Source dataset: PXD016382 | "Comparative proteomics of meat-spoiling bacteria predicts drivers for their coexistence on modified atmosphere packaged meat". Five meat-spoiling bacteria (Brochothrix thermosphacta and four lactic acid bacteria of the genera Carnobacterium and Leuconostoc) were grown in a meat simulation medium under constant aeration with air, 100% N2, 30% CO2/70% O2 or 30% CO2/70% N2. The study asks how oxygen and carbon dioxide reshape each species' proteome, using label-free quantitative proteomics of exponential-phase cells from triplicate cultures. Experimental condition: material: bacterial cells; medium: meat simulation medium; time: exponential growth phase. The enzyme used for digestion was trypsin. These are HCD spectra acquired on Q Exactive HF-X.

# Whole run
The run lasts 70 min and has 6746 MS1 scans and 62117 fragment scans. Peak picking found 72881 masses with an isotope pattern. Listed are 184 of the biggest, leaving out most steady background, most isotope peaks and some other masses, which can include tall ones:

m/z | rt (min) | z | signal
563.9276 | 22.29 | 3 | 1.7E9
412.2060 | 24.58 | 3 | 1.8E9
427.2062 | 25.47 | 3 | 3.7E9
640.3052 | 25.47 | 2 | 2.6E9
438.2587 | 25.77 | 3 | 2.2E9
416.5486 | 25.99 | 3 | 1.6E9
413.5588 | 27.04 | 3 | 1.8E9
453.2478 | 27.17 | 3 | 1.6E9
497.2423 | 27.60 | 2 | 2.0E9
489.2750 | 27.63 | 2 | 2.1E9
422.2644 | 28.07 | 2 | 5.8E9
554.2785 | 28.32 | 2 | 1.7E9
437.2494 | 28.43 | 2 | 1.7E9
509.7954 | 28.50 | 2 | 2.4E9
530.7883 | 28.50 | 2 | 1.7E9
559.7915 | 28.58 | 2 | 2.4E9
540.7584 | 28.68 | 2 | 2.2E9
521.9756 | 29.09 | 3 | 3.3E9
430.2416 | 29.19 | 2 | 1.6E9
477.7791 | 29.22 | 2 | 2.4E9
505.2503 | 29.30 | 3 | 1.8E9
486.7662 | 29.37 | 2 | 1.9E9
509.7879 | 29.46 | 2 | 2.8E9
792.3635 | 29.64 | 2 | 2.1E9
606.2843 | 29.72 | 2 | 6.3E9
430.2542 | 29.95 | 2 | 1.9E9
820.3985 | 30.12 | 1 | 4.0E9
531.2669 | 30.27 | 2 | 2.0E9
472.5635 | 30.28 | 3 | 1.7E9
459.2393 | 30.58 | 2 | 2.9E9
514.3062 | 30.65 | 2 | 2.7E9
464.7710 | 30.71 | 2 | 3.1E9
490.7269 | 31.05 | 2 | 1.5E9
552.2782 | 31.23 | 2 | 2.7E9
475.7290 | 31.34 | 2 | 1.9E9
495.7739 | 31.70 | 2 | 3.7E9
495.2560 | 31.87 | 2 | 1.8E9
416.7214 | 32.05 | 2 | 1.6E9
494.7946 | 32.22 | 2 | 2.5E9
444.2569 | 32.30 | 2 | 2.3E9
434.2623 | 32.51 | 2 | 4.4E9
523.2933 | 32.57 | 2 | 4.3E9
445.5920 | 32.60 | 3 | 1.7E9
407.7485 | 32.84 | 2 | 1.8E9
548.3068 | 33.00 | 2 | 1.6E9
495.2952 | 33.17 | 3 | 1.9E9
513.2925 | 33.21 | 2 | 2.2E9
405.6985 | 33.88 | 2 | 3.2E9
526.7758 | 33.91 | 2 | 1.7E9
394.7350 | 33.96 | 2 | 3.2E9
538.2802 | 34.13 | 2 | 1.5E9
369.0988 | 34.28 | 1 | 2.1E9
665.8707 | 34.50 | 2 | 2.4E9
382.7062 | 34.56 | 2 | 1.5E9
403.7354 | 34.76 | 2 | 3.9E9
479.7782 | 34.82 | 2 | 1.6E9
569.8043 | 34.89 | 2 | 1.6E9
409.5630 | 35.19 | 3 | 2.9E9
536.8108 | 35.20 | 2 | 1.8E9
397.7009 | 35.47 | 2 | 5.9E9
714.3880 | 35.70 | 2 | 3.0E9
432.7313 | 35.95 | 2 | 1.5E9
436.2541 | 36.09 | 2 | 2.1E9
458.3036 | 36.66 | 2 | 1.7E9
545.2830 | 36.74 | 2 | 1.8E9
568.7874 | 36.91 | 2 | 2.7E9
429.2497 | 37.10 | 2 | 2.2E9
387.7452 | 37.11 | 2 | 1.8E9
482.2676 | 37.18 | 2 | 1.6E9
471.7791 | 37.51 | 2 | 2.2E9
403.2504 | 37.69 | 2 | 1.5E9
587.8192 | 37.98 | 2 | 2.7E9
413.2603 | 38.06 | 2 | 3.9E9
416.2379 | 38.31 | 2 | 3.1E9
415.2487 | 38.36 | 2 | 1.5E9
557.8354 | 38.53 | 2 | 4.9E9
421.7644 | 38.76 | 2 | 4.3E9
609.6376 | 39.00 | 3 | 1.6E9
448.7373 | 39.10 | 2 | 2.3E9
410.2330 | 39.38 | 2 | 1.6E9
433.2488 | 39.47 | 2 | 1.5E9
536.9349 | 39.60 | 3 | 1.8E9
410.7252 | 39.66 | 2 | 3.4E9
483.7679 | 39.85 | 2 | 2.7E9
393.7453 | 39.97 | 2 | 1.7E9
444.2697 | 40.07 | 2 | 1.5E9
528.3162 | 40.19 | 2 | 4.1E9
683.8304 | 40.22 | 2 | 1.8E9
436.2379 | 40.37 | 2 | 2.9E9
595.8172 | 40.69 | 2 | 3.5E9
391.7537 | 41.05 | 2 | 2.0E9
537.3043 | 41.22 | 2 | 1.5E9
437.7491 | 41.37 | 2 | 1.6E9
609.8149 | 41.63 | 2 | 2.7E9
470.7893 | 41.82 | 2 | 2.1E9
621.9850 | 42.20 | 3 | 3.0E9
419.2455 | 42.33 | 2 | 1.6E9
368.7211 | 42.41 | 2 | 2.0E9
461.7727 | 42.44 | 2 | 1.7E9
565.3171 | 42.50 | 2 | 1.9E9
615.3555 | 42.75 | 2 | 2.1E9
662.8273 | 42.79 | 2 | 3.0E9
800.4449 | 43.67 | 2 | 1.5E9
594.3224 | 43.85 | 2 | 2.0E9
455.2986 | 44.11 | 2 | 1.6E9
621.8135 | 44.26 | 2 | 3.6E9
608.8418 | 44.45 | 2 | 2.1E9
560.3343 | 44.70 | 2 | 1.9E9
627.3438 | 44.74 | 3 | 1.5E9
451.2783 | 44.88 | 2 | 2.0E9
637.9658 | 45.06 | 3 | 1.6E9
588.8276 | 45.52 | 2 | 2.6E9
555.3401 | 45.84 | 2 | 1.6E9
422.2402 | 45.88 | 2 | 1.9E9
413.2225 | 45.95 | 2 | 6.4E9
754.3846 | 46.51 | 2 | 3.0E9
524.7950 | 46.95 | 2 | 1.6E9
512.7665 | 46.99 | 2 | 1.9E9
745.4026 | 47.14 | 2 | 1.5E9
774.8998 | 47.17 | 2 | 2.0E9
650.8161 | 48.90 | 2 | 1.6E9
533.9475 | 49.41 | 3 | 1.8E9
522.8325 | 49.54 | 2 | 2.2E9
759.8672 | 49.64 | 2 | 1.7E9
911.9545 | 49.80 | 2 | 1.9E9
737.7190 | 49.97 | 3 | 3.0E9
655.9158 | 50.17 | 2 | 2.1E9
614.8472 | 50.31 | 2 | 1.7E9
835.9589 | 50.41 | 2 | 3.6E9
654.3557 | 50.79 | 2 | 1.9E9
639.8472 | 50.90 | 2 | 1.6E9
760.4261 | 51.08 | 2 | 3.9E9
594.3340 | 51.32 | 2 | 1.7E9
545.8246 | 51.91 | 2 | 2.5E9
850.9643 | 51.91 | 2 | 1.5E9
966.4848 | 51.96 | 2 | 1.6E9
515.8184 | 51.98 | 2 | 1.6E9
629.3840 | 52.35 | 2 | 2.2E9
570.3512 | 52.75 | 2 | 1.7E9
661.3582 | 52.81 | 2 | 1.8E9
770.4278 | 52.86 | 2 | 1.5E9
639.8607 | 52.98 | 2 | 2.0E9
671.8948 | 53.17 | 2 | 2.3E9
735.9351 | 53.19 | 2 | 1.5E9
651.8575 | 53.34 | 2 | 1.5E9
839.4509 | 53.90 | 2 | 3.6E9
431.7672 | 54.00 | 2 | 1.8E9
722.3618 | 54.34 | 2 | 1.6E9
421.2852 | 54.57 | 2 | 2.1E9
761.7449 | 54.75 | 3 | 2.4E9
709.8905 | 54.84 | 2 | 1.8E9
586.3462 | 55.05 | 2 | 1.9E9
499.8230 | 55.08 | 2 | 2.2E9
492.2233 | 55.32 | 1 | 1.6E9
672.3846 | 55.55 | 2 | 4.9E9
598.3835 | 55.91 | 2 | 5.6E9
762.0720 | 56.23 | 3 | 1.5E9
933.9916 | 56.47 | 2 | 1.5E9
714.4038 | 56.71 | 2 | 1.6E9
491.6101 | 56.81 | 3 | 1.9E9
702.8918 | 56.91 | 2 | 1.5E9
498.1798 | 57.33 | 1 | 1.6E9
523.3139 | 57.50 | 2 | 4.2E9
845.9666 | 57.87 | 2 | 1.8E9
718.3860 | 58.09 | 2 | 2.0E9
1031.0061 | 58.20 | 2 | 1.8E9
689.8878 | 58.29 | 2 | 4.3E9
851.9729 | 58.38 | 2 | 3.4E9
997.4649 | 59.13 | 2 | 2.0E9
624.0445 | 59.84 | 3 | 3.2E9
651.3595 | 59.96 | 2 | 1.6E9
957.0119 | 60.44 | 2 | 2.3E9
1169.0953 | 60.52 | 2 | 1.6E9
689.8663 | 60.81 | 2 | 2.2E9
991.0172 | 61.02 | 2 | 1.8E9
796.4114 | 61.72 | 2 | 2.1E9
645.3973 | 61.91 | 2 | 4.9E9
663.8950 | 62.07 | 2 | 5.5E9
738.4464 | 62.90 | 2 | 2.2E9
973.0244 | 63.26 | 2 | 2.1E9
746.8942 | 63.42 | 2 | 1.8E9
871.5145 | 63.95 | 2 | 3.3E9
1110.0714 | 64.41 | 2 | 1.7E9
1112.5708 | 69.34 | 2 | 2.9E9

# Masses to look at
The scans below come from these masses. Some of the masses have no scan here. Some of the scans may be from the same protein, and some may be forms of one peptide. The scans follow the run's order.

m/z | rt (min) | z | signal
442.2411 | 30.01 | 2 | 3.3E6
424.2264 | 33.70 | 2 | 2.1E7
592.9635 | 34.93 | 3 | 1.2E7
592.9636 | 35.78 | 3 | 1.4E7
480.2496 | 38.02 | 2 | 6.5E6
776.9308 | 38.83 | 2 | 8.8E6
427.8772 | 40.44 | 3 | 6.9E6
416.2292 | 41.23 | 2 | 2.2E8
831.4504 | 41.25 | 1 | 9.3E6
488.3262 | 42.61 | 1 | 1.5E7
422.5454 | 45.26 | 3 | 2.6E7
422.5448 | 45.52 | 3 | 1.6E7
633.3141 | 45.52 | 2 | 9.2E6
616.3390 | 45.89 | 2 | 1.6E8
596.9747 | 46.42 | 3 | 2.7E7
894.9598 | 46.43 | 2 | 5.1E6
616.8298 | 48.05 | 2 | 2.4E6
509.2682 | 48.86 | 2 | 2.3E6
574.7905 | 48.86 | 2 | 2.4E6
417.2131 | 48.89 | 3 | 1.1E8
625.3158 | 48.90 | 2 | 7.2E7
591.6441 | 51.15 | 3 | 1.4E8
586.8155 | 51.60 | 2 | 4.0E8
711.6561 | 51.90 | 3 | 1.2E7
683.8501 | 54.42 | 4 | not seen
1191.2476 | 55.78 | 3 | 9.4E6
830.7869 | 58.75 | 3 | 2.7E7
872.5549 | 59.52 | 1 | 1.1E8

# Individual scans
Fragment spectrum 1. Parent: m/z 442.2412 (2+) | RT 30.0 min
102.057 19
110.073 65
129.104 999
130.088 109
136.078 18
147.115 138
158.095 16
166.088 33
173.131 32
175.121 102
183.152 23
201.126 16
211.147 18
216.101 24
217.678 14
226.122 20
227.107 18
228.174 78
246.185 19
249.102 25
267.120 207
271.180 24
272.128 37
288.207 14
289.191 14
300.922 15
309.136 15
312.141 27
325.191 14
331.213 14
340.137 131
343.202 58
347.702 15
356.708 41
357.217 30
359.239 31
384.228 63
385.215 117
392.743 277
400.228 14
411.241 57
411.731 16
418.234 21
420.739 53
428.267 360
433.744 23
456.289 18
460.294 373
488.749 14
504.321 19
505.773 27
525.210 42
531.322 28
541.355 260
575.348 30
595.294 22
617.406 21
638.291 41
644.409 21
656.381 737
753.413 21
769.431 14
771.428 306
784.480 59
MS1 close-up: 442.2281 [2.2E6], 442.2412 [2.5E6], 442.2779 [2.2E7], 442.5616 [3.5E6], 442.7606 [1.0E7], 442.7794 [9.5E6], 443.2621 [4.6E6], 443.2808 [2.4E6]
Peptide call: [+43.0058]-AGHTDLVK (prob. 0.35)
Protein: Glycerol kinase (glpK, A0A2R8A1Z2), if the peptide is right
Fragment matches: 129.104 y(1)-H2O | 147.115 y(1) | 385.215 y(7)^2 | 130.088 y(1)-NH3 | 228.174 y(2)-H2O | 110.073 imm. H | 525.210 b(5) | 356.708 y(6)^2 | 575.348 y(5) | 246.185 y(2) | 456.289 y(4)-H2O | 309.136 b(3) | 347.702 y(6)-H2O^2 | 769.431 y(7)

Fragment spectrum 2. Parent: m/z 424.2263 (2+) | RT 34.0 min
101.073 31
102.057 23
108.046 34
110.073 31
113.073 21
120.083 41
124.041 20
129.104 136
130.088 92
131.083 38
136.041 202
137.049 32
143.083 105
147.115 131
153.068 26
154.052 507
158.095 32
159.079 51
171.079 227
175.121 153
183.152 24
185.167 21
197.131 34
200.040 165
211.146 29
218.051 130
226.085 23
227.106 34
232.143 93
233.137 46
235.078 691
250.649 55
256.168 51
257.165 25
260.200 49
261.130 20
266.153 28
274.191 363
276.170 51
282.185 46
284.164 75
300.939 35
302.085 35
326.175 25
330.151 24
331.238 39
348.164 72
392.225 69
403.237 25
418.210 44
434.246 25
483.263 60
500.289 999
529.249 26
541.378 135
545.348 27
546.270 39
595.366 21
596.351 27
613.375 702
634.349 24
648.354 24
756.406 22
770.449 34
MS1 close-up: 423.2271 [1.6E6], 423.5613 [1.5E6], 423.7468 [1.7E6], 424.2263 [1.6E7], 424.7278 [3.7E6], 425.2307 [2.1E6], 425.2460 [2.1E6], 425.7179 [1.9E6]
Peptide call: SM[+15.9949]LPEVR (prob. 0.99)
Protein: Glycerol kinase (glpK, A0A2R8A1Z2)
Fragment matches: 500.289 y(4) | 613.375 y(5) | 235.078 b(2) | 274.191 y(2) | 171.079 b(2)-CH4SO | 175.121 y(1) | 284.164 b(3)-CH4SO | 348.164 b(3) | 392.225 precursor-CH4SO^2 | 483.263 y(4)-NH3 | 250.649 y(4)^2 | 233.137 internal M[+15.9949]L-CO | 227.106 internal PE | 158.095 y(1)-NH3 | 211.146 internal LP | 596.351 y(5)-NH3 | 257.165 y(2)-NH3 | 326.175 internal PEV | 403.237 y(3) | 330.151 b(3)-H2O | 183.152 internal LP-CO | 102.057 imm. E | 595.366 y(5)-H2O | 261.130 internal M[+15.9949]L

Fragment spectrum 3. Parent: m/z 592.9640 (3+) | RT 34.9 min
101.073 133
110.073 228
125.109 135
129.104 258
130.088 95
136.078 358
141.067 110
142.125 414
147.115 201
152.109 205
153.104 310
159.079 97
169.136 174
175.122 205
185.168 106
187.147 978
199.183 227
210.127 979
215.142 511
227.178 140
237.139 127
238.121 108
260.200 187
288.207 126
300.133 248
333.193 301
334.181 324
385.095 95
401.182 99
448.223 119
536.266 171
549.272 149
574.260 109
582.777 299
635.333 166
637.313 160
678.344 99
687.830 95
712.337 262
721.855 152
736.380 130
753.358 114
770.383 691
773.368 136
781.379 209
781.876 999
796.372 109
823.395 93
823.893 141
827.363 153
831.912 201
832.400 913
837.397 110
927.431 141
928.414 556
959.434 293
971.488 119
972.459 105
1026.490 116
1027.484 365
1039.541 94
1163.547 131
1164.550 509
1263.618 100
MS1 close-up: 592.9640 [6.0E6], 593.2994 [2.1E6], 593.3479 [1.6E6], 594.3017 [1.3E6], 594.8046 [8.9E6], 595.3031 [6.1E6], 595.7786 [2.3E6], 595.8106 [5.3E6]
Peptide call: LTGNQVHVTDYTN[+0.9840]ASR (prob. 0.98)
Protein: Glycerol kinase (glpK, A0A2R8A1Z2)
Fragment matches: 781.876 y(14)^2 | 187.147 a(2) | 832.400 y(15)^2 | 928.414 y(8) | 215.142 b(2) | 1164.550 y(10) | 1027.484 y(9) | 136.078 imm. Y | 333.193 y(3) | 582.777 y(10)^2 | 712.337 y(6) | 300.133 internal GNQ | 110.073 imm. H | 175.122 y(1) | 827.363 y(7) | 549.272 y(5) | 823.893 y(15)-NH3^2 | 773.368 y(14)-NH3^2 | 101.073 imm. Q | 237.139 internal VH | 448.223 y(4) | 753.358 y(13)^2 | 141.067 internal TG-H2O | 574.260 y(10)-NH3^2 | 1263.618 y(11) | 401.182 internal TGNQ | 159.079 internal TG | 687.830 y(12)-NH3^2 | 823.395 y(15)-H2O^2

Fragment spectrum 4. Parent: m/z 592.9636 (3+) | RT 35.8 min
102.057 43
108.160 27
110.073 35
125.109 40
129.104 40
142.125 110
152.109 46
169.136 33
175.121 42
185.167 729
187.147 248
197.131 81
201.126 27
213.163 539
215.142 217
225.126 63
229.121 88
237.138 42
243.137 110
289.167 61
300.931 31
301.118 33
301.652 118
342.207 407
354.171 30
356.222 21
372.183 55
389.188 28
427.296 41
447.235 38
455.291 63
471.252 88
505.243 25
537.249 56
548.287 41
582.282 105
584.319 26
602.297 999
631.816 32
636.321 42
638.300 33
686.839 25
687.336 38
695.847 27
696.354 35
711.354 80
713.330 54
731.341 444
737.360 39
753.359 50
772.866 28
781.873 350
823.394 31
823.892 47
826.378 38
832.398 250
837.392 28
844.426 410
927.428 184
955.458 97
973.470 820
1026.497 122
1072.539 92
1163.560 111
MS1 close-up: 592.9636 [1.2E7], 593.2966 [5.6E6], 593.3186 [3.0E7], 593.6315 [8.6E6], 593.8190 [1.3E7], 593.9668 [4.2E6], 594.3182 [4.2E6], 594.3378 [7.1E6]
Same precursor as scan 3. A modification may sit on another residue here, which would move the fragments between the two sites. Recurring here: scan 3's b(2), y(1), y(13)^2, y(14)^2 and y(15)^2.
Peptide call: LTGN[+0.9840]QVHVTDYTNASR (prob. 0.98)
Protein: Glycerol kinase (glpK, A0A2R8A1Z2)
Fragment matches: 781.873 y(14)^2 | 832.398 y(15)^2 | 187.147 a(2) | 215.142 b(2) | 927.428 y(8) | 1026.497 y(9) | 1163.560 y(10) | 582.282 y(10)^2 | 197.131 b(2)-H2O | 711.354 y(6) | 753.359 y(13)^2 | 823.892 y(15)-NH3^2 | 175.121 y(1) | 548.287 y(5) | 687.336 y(12)-NH3^2 | 447.235 y(4) | 826.378 y(7) | 110.073 imm. H | 696.354 y(12)^2 isotope | 301.118 internal GN[+0.9840]Q | 631.816 y(11)^2 | 823.394 y(15)-H2O^2 | 772.866 y(14)-H2O^2 | 695.847 y(12)^2 | 686.839 y(12)-H2O^2 | 505.243 y(9)-NH3^2

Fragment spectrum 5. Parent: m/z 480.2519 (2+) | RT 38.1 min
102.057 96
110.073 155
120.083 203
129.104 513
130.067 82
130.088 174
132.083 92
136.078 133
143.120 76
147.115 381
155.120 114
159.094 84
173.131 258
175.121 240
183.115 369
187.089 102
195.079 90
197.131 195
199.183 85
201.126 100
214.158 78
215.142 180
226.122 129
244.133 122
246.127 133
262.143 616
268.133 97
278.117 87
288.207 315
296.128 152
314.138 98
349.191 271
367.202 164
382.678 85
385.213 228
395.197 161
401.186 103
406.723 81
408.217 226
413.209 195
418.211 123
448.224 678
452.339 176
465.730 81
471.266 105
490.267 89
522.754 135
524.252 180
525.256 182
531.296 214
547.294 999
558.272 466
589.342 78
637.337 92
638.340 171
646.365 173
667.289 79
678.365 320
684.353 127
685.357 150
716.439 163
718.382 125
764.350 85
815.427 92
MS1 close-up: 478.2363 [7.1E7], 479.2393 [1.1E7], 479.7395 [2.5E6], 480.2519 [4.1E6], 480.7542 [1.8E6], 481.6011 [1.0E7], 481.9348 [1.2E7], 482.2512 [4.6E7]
Peptide call: [-18.0106]-ETTVVWDK (prob. 0.75)
Protein: Glycerol kinase (glpK, A0A2R8A1Z2), if the peptide is right
Fragment matches: 547.294 y(4) | 448.224 y(3) | 262.143 y(2) | 129.104 y(1)-H2O | 147.115 y(1) | 385.213 a(4) | 413.209 b(4) | 130.088 y(1)-NH3 | 646.365 y(5) | 395.197 b(4)-H2O | 296.128 b(3)-H2O | 244.133 y(2)-H2O | 401.186 internal VWD | 314.138 b(3) | 102.057 imm. E | 195.079 b(2)-H2O | 159.094 imm. W

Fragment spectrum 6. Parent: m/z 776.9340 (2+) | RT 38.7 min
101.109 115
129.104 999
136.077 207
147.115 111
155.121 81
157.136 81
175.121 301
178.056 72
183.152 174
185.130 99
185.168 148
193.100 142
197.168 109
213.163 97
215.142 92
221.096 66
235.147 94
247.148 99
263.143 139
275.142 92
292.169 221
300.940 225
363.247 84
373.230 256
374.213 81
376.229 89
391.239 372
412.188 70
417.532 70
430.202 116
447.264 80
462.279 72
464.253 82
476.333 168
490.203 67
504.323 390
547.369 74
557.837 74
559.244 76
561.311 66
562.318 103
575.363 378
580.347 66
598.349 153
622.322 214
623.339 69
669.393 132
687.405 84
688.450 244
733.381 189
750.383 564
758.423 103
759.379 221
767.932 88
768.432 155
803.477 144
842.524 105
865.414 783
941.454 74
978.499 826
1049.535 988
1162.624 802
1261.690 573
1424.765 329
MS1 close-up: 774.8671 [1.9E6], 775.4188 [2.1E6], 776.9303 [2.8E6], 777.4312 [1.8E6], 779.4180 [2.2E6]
Peptide call: KYVLAIDQGTTSTR (prob. 0.99)
Protein: Glycerol kinase (glpK, A0A2R8A1Z2)
Fragment matches: 1049.535 y(10) | 978.499 y(9) | 1162.624 y(11) | 865.414 y(8) | 1261.690 y(12) | 750.383 y(7) | 504.323 b(4) | 575.363 b(5) | 391.239 b(3) | 1424.765 y(13) | 175.121 y(1) | 373.230 b(3)-H2O | 688.450 b(6) | 292.169 b(2) | 622.322 y(6) | 136.077 imm. Y | 476.333 a(4) | 768.432 precursor-H2O^2 isotope | 185.168 internal VL-CO | 803.477 b(7) | 263.143 internal YV | 101.109 a(1) | 185.130 internal LA | 213.163 internal VL | 235.147 internal YV-CO | 275.142 b(2)-NH3 | 376.229 internal YVL | 767.932 precursor-H2O^2 | 363.247 a(3) | 464.253 y(4) | 157.136 internal LA-CO | 374.213 b(3)-NH3 | 447.264 internal YVLA | 547.369 a(5)

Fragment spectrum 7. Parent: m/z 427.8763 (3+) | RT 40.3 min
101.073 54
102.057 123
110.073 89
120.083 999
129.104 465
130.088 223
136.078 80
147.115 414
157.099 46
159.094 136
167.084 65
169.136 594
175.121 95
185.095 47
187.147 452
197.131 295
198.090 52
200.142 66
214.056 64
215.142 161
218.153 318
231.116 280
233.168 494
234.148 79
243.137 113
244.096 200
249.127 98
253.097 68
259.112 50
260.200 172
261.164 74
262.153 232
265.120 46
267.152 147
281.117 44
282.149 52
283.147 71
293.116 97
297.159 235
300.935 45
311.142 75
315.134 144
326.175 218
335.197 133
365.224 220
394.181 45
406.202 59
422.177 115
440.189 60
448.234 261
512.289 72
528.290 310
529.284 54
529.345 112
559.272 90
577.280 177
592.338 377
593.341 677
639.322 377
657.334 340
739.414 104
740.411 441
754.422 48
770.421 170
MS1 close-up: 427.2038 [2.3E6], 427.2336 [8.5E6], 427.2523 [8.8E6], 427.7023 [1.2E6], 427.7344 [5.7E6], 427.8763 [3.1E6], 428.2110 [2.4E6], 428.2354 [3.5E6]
Peptide call: TM[+15.9949]M[+15.9949]FNIHDLK (prob. 0.90)
Protein: Glycerol kinase (glpK, A0A2R8A1Z2)
Fragment matches: 120.083 imm. F | 147.115 y(1) | 130.088 y(1)-NH3 | 260.200 y(2) | 739.414 y(6) | 110.073 imm. H | 512.289 y(4)

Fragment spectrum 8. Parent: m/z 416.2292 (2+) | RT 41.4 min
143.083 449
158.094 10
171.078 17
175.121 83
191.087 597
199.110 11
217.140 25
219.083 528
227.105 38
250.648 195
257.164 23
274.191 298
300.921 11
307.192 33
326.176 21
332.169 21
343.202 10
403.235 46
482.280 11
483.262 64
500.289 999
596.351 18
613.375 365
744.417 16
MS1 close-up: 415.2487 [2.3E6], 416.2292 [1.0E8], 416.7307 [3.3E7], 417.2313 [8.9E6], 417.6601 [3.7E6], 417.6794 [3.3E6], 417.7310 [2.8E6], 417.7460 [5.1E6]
Relative to scan 2, this peptide measures about 15.99 Da lighter. Shared peaks include that scan's y(1), y(2), y(3), y(4), y(4)^2 and y(5). Moved by the same mass: that scan's b(2) to 219.083, b(3) to 332.169.
Peptide call: SMLPEVR (prob. 0.99)
Protein: Glycerol kinase (glpK, A0A2R8A1Z2)
Fragment matches: 500.289 y(4) | 191.087 a(2) | 219.083 b(2) | 613.375 y(5) | 274.191 y(2) | 250.648 y(4)^2 | 175.121 y(1) | 483.262 y(4)-NH3 | 403.235 y(3) | 227.105 internal PE | 307.192 y(5)^2 | 257.164 y(2)-NH3 | 326.176 internal PEV | 332.169 b(3) | 596.351 y(5)-NH3 | 744.417 y(6) | 199.110 internal PE-CO | 482.280 y(4)-H2O | 158.094 y(1)-NH3

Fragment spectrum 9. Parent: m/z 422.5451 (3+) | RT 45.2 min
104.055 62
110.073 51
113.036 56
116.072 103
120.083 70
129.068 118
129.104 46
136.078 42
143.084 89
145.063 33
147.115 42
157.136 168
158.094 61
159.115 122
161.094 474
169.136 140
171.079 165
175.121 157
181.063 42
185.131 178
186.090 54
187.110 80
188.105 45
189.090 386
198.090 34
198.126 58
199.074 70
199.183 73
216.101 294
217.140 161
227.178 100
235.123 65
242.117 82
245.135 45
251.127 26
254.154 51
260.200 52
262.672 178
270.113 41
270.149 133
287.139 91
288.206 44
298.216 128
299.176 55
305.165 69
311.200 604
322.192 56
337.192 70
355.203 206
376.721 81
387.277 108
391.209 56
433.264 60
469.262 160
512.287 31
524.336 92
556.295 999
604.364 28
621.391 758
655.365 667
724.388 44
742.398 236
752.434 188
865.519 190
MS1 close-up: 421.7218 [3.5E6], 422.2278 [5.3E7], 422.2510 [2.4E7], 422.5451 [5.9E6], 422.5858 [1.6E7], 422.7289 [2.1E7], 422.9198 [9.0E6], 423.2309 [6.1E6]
Against scan 7, the neutral mass is about 15.99 Da lighter. The peaks in common include that scan's y(1), y(2) and y(4).
Peptide call: TMM[+15.9949]FNIHDLK (prob. 0.70); TM[+15.9949]MFNIHDLK (prob. 0.15)
Protein: Glycerol kinase (glpK, A0A2R8A1Z2)
Fragment matches for the leading candidate: 120.083 imm. F | 104.055 imm. M | 260.200 y(2) | 110.073 imm. H | 147.115 y(1) | 512.287 y(4)

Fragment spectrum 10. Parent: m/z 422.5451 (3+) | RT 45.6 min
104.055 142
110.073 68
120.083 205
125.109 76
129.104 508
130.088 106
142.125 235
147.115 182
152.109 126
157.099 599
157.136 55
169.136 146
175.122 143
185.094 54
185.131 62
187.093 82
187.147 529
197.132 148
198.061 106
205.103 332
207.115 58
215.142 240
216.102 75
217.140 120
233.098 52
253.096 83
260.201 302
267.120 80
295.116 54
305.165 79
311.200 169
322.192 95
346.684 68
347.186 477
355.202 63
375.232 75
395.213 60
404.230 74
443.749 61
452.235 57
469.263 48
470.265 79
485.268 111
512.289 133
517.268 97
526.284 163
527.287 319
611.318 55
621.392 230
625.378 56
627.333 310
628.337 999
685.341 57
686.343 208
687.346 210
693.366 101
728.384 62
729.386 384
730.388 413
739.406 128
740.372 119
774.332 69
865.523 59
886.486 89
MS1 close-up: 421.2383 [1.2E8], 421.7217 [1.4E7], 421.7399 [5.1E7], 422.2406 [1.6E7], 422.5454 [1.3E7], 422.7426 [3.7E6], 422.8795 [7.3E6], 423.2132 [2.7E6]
Relative to scan 7, this peptide measures about 15.99 Da lighter. Recurring here: scan 7's y(1), y(2) and y(4).
Peptide call: TMM[+15.9949]FNIHDLK (prob. 0.99)
Protein: Glycerol kinase (glpK, A0A2R8A1Z2)
Fragment matches: 129.104 y(1)-H2O | 205.103 a(2) | 260.201 y(2) | 120.083 imm. F | 147.115 y(1) | 104.055 imm. M | 512.289 y(4) | 485.268 y(8)-CH4SO^2 | 130.088 y(1)-NH3 | 517.268 y(8)^2 | 886.486 y(7) | 375.232 y(3) | 110.073 imm. H | 443.749 y(7)^2 | 625.378 y(5) | 233.098 b(2)
Likely also present: LTTGFFR [z=2] - 175.122 y(1) | 215.142 b(2) | 322.192 y(2) | 469.263 y(3) | 526.284 y(4) | 627.333 y(5) | 728.384 y(6)

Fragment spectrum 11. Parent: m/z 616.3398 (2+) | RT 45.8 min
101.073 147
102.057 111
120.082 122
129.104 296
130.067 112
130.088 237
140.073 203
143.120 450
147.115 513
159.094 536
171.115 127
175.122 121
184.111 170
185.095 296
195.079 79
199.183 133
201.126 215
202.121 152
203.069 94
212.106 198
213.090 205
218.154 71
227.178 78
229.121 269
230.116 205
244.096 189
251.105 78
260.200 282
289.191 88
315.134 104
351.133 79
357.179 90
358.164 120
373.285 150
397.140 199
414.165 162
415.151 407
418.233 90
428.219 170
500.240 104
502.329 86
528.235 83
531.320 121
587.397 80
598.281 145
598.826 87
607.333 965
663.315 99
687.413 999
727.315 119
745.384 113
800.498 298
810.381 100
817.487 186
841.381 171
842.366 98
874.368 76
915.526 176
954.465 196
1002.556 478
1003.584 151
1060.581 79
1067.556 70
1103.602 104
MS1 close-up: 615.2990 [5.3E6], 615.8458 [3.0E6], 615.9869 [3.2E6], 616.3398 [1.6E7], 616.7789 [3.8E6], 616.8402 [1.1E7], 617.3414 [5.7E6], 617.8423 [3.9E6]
Peptide call: QTSDIANELIK (prob. 0.99)
Protein: Glycerol kinase (glpK, A0A2R8A1Z2)
Fragment matches: 687.413 y(6) | 607.333 precursor-H2O^2 | 147.115 y(1) | 1002.556 y(9) | 415.151 b(4)-NH3 | 800.498 y(7) | 129.104 y(1)-H2O | 260.200 y(2) | 229.121 internal DI | 130.088 y(1)-NH3 | 201.126 internal DI-CO | 213.090 b(2)-NH3 | 230.116 b(2) | 212.106 b(2)-H2O | 954.465 b(9)-H2O | 244.096 internal NE | 915.526 y(8) | 841.381 b(8)-H2O | 428.219 internal IANE | 414.165 b(4)-H2O | 202.121 a(2) | 373.285 y(3) | 101.073 a(1) | 199.183 internal LI-CO | 102.057 imm. E | 1103.602 y(10) | 315.134 internal ANE | 842.366 b(8)-NH3 | 203.069 internal SD | 357.179 internal NEL | 502.329 y(4) | 528.235 b(5)-NH3 | 227.178 internal LI | 1067.556 b(10)-H2O

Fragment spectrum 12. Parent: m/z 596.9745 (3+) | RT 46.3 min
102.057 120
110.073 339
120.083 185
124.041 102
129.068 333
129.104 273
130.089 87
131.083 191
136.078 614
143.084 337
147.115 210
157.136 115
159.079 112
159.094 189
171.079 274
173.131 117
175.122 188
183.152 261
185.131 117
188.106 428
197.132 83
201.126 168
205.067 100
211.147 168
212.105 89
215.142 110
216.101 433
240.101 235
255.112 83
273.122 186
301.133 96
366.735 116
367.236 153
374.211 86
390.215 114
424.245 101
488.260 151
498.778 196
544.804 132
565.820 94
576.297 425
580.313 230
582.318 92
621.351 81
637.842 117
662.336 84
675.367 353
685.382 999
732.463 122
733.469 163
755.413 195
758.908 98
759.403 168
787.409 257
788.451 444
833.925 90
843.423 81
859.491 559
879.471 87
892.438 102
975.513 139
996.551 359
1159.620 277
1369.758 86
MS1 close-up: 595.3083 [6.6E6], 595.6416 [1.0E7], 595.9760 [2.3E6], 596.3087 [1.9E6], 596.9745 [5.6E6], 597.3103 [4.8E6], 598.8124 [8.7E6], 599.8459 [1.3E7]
Peptide call: NTGM[+15.9949]PIYHALVWQSR (prob. 0.99)
Protein: Glycerol kinase (glpK, A0A2R8A1Z2)
Fragment matches: 685.382 y(11)^2 | 136.078 imm. Y | 859.491 y(7) | 788.451 y(6) | 216.101 b(2) | 188.106 a(2) | 576.297 y(4) | 996.551 y(8) | 675.367 y(5) | 110.073 imm. H | 1159.620 y(9) | 183.152 internal PI-CO | 787.409 y(13)^2 | 580.313 y(9)^2 | 498.778 y(8)^2 | 755.413 y(13)-CH4SO^2 | 131.083 internal TG-CO | 159.094 imm. W | 175.122 y(1) | 273.122 b(3) | 759.403 y(12)^2 isotope | 211.147 internal PI | 185.131 internal AL | 157.136 internal AL-CO | 390.215 y(3) | 159.079 internal TG | 205.067 internal GM[+15.9949] | 758.908 y(12)^2 | 301.133 internal YH | 1369.758 y(11) | 374.211 internal PIY | 255.112 b(3)-H2O

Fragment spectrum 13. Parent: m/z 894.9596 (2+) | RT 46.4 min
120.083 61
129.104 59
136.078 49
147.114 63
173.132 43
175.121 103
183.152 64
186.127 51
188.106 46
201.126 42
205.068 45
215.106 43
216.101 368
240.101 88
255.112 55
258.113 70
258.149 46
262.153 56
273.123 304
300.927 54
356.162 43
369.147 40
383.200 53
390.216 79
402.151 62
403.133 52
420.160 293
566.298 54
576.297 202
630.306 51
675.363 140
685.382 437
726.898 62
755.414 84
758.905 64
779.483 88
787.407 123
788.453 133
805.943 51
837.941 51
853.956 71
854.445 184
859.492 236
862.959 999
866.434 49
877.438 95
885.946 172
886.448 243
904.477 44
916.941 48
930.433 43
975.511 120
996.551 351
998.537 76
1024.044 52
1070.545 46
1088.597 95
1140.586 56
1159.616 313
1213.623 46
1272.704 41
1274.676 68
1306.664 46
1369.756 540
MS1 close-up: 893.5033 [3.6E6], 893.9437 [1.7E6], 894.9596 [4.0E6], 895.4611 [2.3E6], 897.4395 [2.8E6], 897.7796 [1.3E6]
The same neutral mass as scan 12, at another charge and at about the same time. Recurring here: scan 12's y(6), y(7), y(8), y(9), y(11), y(11)^2, y(12)^2 and y(13)^2.
Peptide call: NTGM[+15.9949]PIYHALVWQSR (prob. 0.99)
Protein: Glycerol kinase (glpK, A0A2R8A1Z2)
Fragment matches: 862.959 precursor-CH4SO^2 | 1369.756 y(11) | 685.382 y(11)^2 | 216.101 b(2) | 996.551 y(8) | 1159.616 y(9) | 273.123 b(3) | 420.160 b(4) | 886.448 precursor-NH3^2 | 859.492 y(7) | 576.297 y(4) | 885.946 precursor-H2O^2 | 675.363 y(5) | 788.453 y(6) | 787.407 y(13)^2 | 175.121 y(1) | 755.414 y(13)-CH4SO^2 | 390.216 y(3) | 758.905 y(12)^2 | 402.151 b(4)-H2O | 726.898 y(12)-CH4SO^2 | 262.153 y(2) | 255.112 b(3)-H2O | 566.298 b(6)-CH4SO | 403.133 b(4)-NH3 | 630.306 b(6) | 837.941 y(14)^2 | 136.078 imm. Y | 188.106 a(2) | 1213.623 b(11) | 205.068 internal GM[+15.9949] | 930.433 b(8) | 356.162 b(4)-CH4SO | 1272.704 y(10)

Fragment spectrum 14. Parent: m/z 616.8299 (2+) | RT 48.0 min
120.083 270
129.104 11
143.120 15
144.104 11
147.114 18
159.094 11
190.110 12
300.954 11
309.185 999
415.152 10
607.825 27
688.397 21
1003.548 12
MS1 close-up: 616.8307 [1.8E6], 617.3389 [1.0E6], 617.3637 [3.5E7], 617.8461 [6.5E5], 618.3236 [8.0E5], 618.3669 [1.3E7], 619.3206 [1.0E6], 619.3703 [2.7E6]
Compared with scan 11, the neutral mass is about 0.98 Da heavier. Recurring here: scan 11's y(1). Moved by the same mass: that scan's y(6) to 688.397, y(9) to 1003.548.
Peptide call: QTSDIAN[+0.9840]ELIK (prob. 0.55)
Protein: Glycerol kinase (glpK, A0A2R8A1Z2), if the peptide is right
Fragment matches: 309.185 y(5)^2 | 607.825 precursor-H2O^2 | 688.397 y(6) | 147.114 y(1) | 1003.548 y(9) | 129.104 y(1)-H2O | 415.152 b(4)-NH3

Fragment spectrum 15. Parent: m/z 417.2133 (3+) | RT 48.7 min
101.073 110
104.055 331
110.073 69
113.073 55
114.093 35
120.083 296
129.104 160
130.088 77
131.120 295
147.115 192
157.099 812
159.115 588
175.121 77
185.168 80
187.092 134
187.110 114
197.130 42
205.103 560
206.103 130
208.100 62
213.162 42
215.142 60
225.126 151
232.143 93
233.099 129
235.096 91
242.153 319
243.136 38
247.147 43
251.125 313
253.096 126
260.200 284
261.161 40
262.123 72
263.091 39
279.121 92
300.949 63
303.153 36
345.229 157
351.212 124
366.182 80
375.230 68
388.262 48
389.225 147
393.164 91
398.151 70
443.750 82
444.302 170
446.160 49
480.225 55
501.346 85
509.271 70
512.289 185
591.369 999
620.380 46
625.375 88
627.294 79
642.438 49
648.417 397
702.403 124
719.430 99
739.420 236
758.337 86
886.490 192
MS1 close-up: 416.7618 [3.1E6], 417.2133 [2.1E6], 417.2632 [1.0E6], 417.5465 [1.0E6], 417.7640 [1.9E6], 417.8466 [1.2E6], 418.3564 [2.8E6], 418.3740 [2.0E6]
Against scan 10, the neutral mass is about 16.00 Da lighter. The peaks in common include that scan's b(2), y(1), y(2), y(3), y(4), y(5), y(7) and y(7)^2. Shifted by that mass, divided by the ion's charge: that scan's y(8)^2 to 509.271.
Peptide call: TMMFNIHDLK (prob. 0.99)
Protein: Glycerol kinase (glpK, A0A2R8A1Z2)
Fragment matches: 205.103 a(2) | 104.055 imm. M | 120.083 imm. F | 260.200 y(2) | 739.420 y(6) | 886.490 y(7) | 147.115 y(1) | 512.289 y(4) | 129.104 y(1)-H2O | 233.099 b(2) | 393.164 internal MFN | 625.375 y(5) | 443.750 y(7)^2 | 366.182 internal IHD | 130.088 y(1)-NH3 | 509.271 y(8)^2 | 110.073 imm. H | 375.230 y(3) | 480.225 internal NIHD

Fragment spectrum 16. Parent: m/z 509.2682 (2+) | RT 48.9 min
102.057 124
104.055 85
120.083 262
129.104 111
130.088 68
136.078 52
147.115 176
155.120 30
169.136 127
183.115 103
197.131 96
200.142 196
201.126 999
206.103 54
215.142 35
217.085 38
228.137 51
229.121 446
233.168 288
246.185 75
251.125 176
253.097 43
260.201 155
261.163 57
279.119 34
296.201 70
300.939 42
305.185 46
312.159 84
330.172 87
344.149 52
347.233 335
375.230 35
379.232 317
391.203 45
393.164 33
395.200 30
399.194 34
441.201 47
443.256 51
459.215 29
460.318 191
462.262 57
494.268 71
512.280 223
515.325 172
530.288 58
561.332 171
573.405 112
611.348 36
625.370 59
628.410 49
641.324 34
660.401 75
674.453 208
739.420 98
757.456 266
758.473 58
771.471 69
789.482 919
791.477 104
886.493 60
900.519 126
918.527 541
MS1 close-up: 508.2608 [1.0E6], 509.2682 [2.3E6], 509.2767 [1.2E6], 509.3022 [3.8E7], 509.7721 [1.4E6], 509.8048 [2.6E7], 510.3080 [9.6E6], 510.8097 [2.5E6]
Compared with scan 15, this peptide measures about 232.10 Da lighter. The peaks in common include scan 15's y(1), y(2), y(3), y(5), y(6) and y(7).
Peptide call: MFNIHDLK (prob. 0.95)
Protein: Glycerol kinase (glpK, A0A2R8A1Z2)
Fragment matches: 120.083 imm. F | 251.125 a(2) | 147.115 y(1) | 260.201 y(2) | 129.104 y(1)-H2O | 739.420 y(6) | 104.055 imm. M | 130.088 y(1)-NH3 | 886.493 y(7) | 625.370 y(5) | 375.230 y(3) | 279.119 b(2) | 393.164 b(3)

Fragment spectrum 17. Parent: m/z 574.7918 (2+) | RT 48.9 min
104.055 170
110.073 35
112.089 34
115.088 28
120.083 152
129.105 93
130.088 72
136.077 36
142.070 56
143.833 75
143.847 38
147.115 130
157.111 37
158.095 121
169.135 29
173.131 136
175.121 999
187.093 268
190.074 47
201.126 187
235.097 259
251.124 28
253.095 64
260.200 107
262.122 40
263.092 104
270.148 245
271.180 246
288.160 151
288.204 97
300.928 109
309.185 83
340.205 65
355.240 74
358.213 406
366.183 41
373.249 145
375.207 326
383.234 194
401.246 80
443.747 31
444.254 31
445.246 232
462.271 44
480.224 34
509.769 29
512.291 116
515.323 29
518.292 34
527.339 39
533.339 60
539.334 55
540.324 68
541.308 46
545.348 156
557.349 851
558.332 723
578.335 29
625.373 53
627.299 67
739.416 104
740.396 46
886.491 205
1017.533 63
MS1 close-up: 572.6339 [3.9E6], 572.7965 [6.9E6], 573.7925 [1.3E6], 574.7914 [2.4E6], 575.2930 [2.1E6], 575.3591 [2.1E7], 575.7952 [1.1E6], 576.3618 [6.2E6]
Relative to scan 15, this peptide measures about 101.05 Da lighter. The two peak together, so the shorter may have broken off the longer in the ion source. Shared peaks include scan 15's y(1), y(2), y(4), y(5), y(6), y(7) and y(7)^2.
Peptide call: MMFNIHDLK (prob. 0.98)
Protein: Glycerol kinase (glpK, A0A2R8A1Z2)
Fragment matches: 235.097 a(2) | 886.491 y(7) | 104.055 imm. M | 120.083 imm. F | 147.115 y(1) | 512.291 y(4) | 260.200 y(2) | 263.092 b(2) | 739.416 y(6) | 129.105 y(1)-H2O | 130.088 y(1)-NH3 | 1017.533 y(8) | 625.373 y(5) | 110.073 imm. H | 443.747 y(7)^2

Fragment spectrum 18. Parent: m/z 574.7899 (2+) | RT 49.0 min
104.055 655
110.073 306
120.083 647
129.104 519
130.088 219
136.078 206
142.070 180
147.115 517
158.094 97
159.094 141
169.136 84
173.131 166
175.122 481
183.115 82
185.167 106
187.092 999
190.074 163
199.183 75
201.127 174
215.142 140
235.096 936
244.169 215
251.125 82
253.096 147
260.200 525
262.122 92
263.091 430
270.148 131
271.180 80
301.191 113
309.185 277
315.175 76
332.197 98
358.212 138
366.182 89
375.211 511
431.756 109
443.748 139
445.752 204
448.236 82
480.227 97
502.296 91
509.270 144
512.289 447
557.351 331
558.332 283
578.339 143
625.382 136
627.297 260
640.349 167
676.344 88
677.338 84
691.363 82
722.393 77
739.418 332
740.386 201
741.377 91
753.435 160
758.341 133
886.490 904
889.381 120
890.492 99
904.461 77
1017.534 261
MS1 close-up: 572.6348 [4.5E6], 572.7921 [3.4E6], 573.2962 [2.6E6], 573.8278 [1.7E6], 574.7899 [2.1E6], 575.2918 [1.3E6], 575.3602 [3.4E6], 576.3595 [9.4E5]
The same precursor as scan 17 and at about the same time. Shared peaks include that scan's b(2), y(1), y(2), y(4), y(6), y(7), y(7)^2 and y(8).
Peptide call: MMFNIHDLK (prob. 0.99)
Protein: Glycerol kinase (glpK, A0A2R8A1Z2)
Fragment matches: 235.096 a(2) | 886.490 y(7) | 104.055 imm. M | 120.083 imm. F | 260.200 y(2) | 129.104 y(1)-H2O | 147.115 y(1) | 512.289 y(4) | 263.091 b(2) | 739.418 y(6) | 110.073 imm. H | 1017.534 y(8) | 130.088 y(1)-NH3 | 253.096 internal HD | 509.270 y(8)^2 | 443.748 y(7)^2 | 889.381 b(7) | 480.227 internal NIHD | 262.122 internal FN | 366.182 internal IHD | 722.393 y(6)-NH3

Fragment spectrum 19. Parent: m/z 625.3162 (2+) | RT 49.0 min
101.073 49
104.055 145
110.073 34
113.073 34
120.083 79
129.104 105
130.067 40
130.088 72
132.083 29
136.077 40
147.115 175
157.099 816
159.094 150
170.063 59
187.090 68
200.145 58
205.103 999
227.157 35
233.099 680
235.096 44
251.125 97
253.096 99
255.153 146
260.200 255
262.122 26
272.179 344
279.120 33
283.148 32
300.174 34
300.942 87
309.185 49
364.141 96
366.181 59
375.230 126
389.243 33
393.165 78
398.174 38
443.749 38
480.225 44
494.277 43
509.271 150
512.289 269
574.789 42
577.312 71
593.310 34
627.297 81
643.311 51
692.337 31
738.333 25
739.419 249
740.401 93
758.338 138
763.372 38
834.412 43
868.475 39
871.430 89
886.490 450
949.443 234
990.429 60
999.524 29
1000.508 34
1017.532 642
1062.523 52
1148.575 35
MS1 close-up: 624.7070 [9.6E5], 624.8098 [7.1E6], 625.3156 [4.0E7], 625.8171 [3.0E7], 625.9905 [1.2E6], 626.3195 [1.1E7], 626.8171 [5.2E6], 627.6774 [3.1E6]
Same neutral mass as scan 15, in a different charge state and at about the same time. Recurring here: that scan's y(1), y(2), y(3), y(4), y(6), y(7), y(7)^2 and y(8)^2.
Peptide call: TMMFNIHDLK (prob. 0.99)
Protein: Glycerol kinase (glpK, A0A2R8A1Z2)
Fragment matches: 205.103 a(2) | 233.099 b(2) | 1017.532 y(8) | 886.490 y(7) | 512.289 y(4) | 260.200 y(2) | 739.419 y(6) | 147.115 y(1) | 509.271 y(8)^2 | 104.055 imm. M | 375.230 y(3) | 129.104 y(1)-H2O | 253.096 internal HD | 251.125 internal MF-CO | 364.141 b(3) | 120.083 imm. F | 393.165 internal MFN | 130.088 y(1)-NH3 | 990.429 b(8) | 366.181 internal IHD | 480.225 internal NIHD | 494.277 y(4)-H2O | 574.789 y(9)^2 | 868.475 y(7)-H2O | 443.749 y(7)^2 | 1148.575 y(9) | 1000.508 y(8)-NH3 | 110.073 imm. H | 279.120 internal MF | 999.524 y(8)-H2O | 262.122 internal FN

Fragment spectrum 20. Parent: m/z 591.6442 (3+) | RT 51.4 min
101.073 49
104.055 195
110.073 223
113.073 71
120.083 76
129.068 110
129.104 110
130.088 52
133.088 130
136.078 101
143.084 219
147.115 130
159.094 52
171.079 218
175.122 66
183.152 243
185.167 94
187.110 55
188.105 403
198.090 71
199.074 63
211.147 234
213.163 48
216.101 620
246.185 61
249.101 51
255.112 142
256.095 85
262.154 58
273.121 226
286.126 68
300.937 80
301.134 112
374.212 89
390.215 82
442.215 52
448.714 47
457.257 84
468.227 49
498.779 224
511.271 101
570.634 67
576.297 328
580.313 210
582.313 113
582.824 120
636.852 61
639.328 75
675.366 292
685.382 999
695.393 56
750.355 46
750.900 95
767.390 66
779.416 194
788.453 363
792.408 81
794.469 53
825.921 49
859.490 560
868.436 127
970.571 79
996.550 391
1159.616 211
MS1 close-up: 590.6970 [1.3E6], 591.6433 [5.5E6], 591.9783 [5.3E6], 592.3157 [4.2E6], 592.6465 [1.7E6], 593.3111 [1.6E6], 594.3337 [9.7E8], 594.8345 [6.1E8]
Compared with scan 12, this peptide measures about 15.99 Da lighter. Recurring here: that scan's y(5), y(6), y(7), y(8), y(8)^2, y(9), y(9)^2 and y(11)^2. Moved by the same mass, divided by the ion's charge: scan 12's y(12)^2 to 750.900, y(13)^2 to 779.416.
Peptide call: NTGMPIYHALVWQSR (prob. 0.99)
Protein: Glycerol kinase (glpK, A0A2R8A1Z2)
Fragment matches: 685.382 y(11)^2 | 216.101 b(2) | 859.490 y(7) | 188.105 a(2) | 996.550 y(8) | 788.453 y(6) | 576.297 y(4) | 675.366 y(5) | 183.152 internal PI-CO | 211.147 internal PI | 273.121 b(3) | 498.779 y(8)^2 | 110.073 imm. H | 1159.616 y(9) | 580.313 y(9)^2 | 104.055 imm. M | 779.416 y(13)^2 | 255.112 b(3)-H2O | 582.313 internal PIYHA | 301.134 internal YH | 136.078 imm. Y | 511.271 internal PIYH | 750.900 y(12)^2 | 185.167 internal LV-CO | 374.212 internal PIY | 256.095 b(3)-NH3 | 390.215 y(3) | 198.090 b(2)-H2O | 286.126 internal GMP | 175.122 y(1) | 199.074 b(2)-NH3 | 636.852 y(10)^2 | 262.154 y(2) | 695.393 internal PIYHAL | 159.094 imm. W | 101.073 imm. Q | 213.163 internal LV | 448.714 b(8)-H2O^2

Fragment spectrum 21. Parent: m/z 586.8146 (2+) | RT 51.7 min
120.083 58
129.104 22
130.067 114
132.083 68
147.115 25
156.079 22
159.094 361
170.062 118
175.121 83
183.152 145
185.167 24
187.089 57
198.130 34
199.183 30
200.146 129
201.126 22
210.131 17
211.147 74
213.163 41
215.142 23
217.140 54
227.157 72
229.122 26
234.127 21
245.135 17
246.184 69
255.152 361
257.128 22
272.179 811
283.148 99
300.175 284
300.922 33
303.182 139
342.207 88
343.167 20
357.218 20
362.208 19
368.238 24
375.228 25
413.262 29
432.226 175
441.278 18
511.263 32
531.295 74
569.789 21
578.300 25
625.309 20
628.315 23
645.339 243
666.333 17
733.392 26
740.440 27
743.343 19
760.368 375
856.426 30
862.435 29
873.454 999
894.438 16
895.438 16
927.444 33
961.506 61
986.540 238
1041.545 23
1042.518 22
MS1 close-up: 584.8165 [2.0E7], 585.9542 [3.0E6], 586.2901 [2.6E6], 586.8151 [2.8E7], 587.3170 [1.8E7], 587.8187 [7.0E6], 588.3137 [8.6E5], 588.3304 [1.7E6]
Peptide call: WLLDNVEGAR (prob. 0.65); WILDNVEGAR (prob. 0.30)
Protein: Glycerol kinase (glpK, A0A2R8A1Z2)
Fragment matches for the leading candidate: 873.454 y(8) | 272.179 a(2) | 760.368 y(7) | 159.094 imm. W | 300.175 b(2) | 645.339 y(6) | 986.540 y(9) | 432.226 y(4) | 303.182 y(3) | 342.207 internal LLD | 175.121 y(1) | 531.295 y(5) | 856.426 y(8)-NH3 | 413.262 b(3) | 229.122 internal LD | 578.300 precursor-NH3^2 | 628.315 y(6)-NH3 | 201.126 internal LD-CO | 625.309 b(5)-NH3 | 343.167 internal LDN | 743.343 y(7)-NH3

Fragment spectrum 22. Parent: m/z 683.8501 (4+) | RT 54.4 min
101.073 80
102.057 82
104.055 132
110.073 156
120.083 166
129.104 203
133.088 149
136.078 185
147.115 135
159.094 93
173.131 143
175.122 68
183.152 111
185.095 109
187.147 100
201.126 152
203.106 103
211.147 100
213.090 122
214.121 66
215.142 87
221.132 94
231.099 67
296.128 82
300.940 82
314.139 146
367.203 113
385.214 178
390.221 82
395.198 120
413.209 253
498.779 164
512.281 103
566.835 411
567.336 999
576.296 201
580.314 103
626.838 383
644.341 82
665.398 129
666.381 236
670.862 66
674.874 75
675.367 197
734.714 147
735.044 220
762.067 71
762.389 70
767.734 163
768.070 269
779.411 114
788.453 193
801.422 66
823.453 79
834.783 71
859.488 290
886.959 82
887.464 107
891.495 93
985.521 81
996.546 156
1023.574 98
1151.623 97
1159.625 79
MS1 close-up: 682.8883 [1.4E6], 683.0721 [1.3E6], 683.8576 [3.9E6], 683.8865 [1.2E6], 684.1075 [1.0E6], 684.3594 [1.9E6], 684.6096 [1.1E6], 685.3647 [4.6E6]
Relative to scan 20, the neutral mass is about 959.46 Da heavier. Shared peaks include scan 20's y(5), y(6), y(7), y(8), y(8)^2, y(9), y(9)^2 and y(13)^2.
Peptide call: ETTVVWDKN[+0.9840]TGMPIYHALVWQSR (prob. 0.60); ETTVVWDKNTGMPIYHALVWQSR picked at isotope +1 (prob. 0.30)
Protein: Glycerol kinase (glpK, A0A2R8A1Z2)
Fragment matches for the leading candidate: 859.488 y(7) | 768.070 y(19)^3 | 413.209 b(4)-H2O | 735.044 y(18)^3 | 576.296 y(4) | 675.367 y(5) | 788.453 y(6) | 136.078 imm. Y | 498.779 y(8)^2 | 110.073 imm. H | 996.546 y(8) | 314.139 b(3)-H2O | 104.055 imm. M | 213.090 b(2)-H2O | 779.411 y(13)^2 | 887.464 y(15)^2 | 580.314 y(9)^2 | 512.281 b(5)-H2O | 203.106 a(2) | 159.094 imm. W | 102.057 a(1) | 390.221 y(3) | 101.073 imm. Q | 1159.625 y(9) | 834.783 y(21)^3 | 175.122 y(1) | 231.099 b(2)

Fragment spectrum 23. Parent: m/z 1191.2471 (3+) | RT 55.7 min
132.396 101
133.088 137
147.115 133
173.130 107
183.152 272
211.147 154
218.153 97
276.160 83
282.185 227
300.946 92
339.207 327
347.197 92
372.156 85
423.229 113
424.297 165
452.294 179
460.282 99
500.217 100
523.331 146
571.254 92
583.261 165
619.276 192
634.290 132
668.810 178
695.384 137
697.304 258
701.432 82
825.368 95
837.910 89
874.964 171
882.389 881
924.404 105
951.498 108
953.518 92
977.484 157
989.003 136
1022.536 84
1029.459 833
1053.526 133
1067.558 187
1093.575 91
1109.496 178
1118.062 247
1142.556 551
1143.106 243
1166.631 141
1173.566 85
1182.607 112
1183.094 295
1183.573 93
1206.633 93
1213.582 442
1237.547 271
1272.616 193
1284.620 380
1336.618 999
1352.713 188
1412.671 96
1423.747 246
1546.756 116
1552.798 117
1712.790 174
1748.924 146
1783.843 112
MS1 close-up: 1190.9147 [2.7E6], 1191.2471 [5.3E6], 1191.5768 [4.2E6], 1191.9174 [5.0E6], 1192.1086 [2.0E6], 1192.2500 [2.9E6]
Peptide call: TVEYHM[+15.9949]FGQQVPIAGIAGDQQAALFGQNC[+57.0215]FEK picked at isotope +1 (prob. 0.95)
Protein: Glycerol kinase (glpK, A0A2R8A1Z2)
Fragment matches: 1336.618 b(11) | 882.389 y(7) | 1029.459 y(8) | 1213.582 y(10) | 1284.620 y(11) | 339.207 internal PIAG | 183.152 internal PI-CO | 1237.547 b(10) | 697.304 y(5) | 1118.062 y(21)^2 | 282.185 internal PIA | 1272.616 b(11)-CH4SO | 619.276 b(10)^2 | 452.294 internal PIAGI | 668.810 b(11)^2 | 1109.496 b(9) | 1712.790 y(15) | 583.261 y(4) | 211.147 internal PI | 523.331 internal PIAGIA | 147.115 y(1) | 1546.756 b(13) | 423.229 y(3) | 1783.843 y(16) | 173.130 a(2) | 924.404 b(7) | 1412.671 y(12) | 825.368 y(6) | 837.910 b(15)^2 | 372.156 internal DQQ | 276.160 y(2)

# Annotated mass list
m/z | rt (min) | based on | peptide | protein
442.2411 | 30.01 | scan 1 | [+43.0058]-AGHTDLVK (only a guess) | glpK, if the peptide is right
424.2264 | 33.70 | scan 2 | SM[+15.9949]LPEVR | glpK
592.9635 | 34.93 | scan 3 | LTGNQVHVTDYTN[+0.9840]ASR | glpK
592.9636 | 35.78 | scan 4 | LTGN[+0.9840]QVHVTDYTNASR | glpK
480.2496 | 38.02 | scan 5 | [-18.0106]-ETTVVWDK (uncertain) | glpK, if the peptide is right
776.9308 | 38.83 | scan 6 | KYVLAIDQGTTSTR | glpK
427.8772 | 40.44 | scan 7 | TM[+15.9949]M[+15.9949]FNIHDLK | glpK
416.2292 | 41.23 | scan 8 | SMLPEVR | glpK
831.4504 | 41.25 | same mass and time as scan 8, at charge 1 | SMLPEVR | glpK
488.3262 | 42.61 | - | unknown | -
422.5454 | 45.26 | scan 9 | TMM[+15.9949]FNIHDLK (site uncertain) | glpK
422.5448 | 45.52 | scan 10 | TMM[+15.9949]FNIHDLK | glpK
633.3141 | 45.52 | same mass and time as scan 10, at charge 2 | TMM[+15.9949]FNIHDLK | glpK
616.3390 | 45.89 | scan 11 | QTSDIANELIK | glpK
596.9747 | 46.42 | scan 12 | NTGM[+15.9949]PIYHALVWQSR | glpK
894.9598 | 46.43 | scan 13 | NTGM[+15.9949]PIYHALVWQSR | glpK
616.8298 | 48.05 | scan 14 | QTSDIAN[+0.9840]ELIK (uncertain) | glpK, if the peptide is right
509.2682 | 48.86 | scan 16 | MFNIHDLK | glpK
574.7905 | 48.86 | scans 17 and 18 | MMFNIHDLK | glpK
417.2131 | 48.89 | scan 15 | TMMFNIHDLK | glpK
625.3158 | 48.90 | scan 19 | TMMFNIHDLK | glpK
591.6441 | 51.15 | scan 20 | NTGMPIYHALVWQSR | glpK
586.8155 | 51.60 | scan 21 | WLLDNVEGAR (I or L uncertain) | glpK
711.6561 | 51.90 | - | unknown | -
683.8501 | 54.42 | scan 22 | ETTVVWDKN[+0.9840]TGMPIYHALVWQSR (uncertain) | glpK
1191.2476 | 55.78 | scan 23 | TVEYHM[+15.9949]FGQQVPIAGIAGDQQAALFGQNC[+57.0215]FEK picked at isotope +1 | glpK
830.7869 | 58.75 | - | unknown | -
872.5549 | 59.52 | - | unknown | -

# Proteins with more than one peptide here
- Scans 2, 3, 4, 6, 7, 8, 9, 10, 11, 12, 13, 15, 16, 17, 18, 19, 20, 21, 22 and 23: 11 peptides of Glycerol kinase (glpK, A0A2R8A1Z2). These scans cover residues 4-17, 84-117, 143-152, 173-198, 212-218 and 227-258 of its 500 residues. Scans 1, 5 and 14 may belong here too.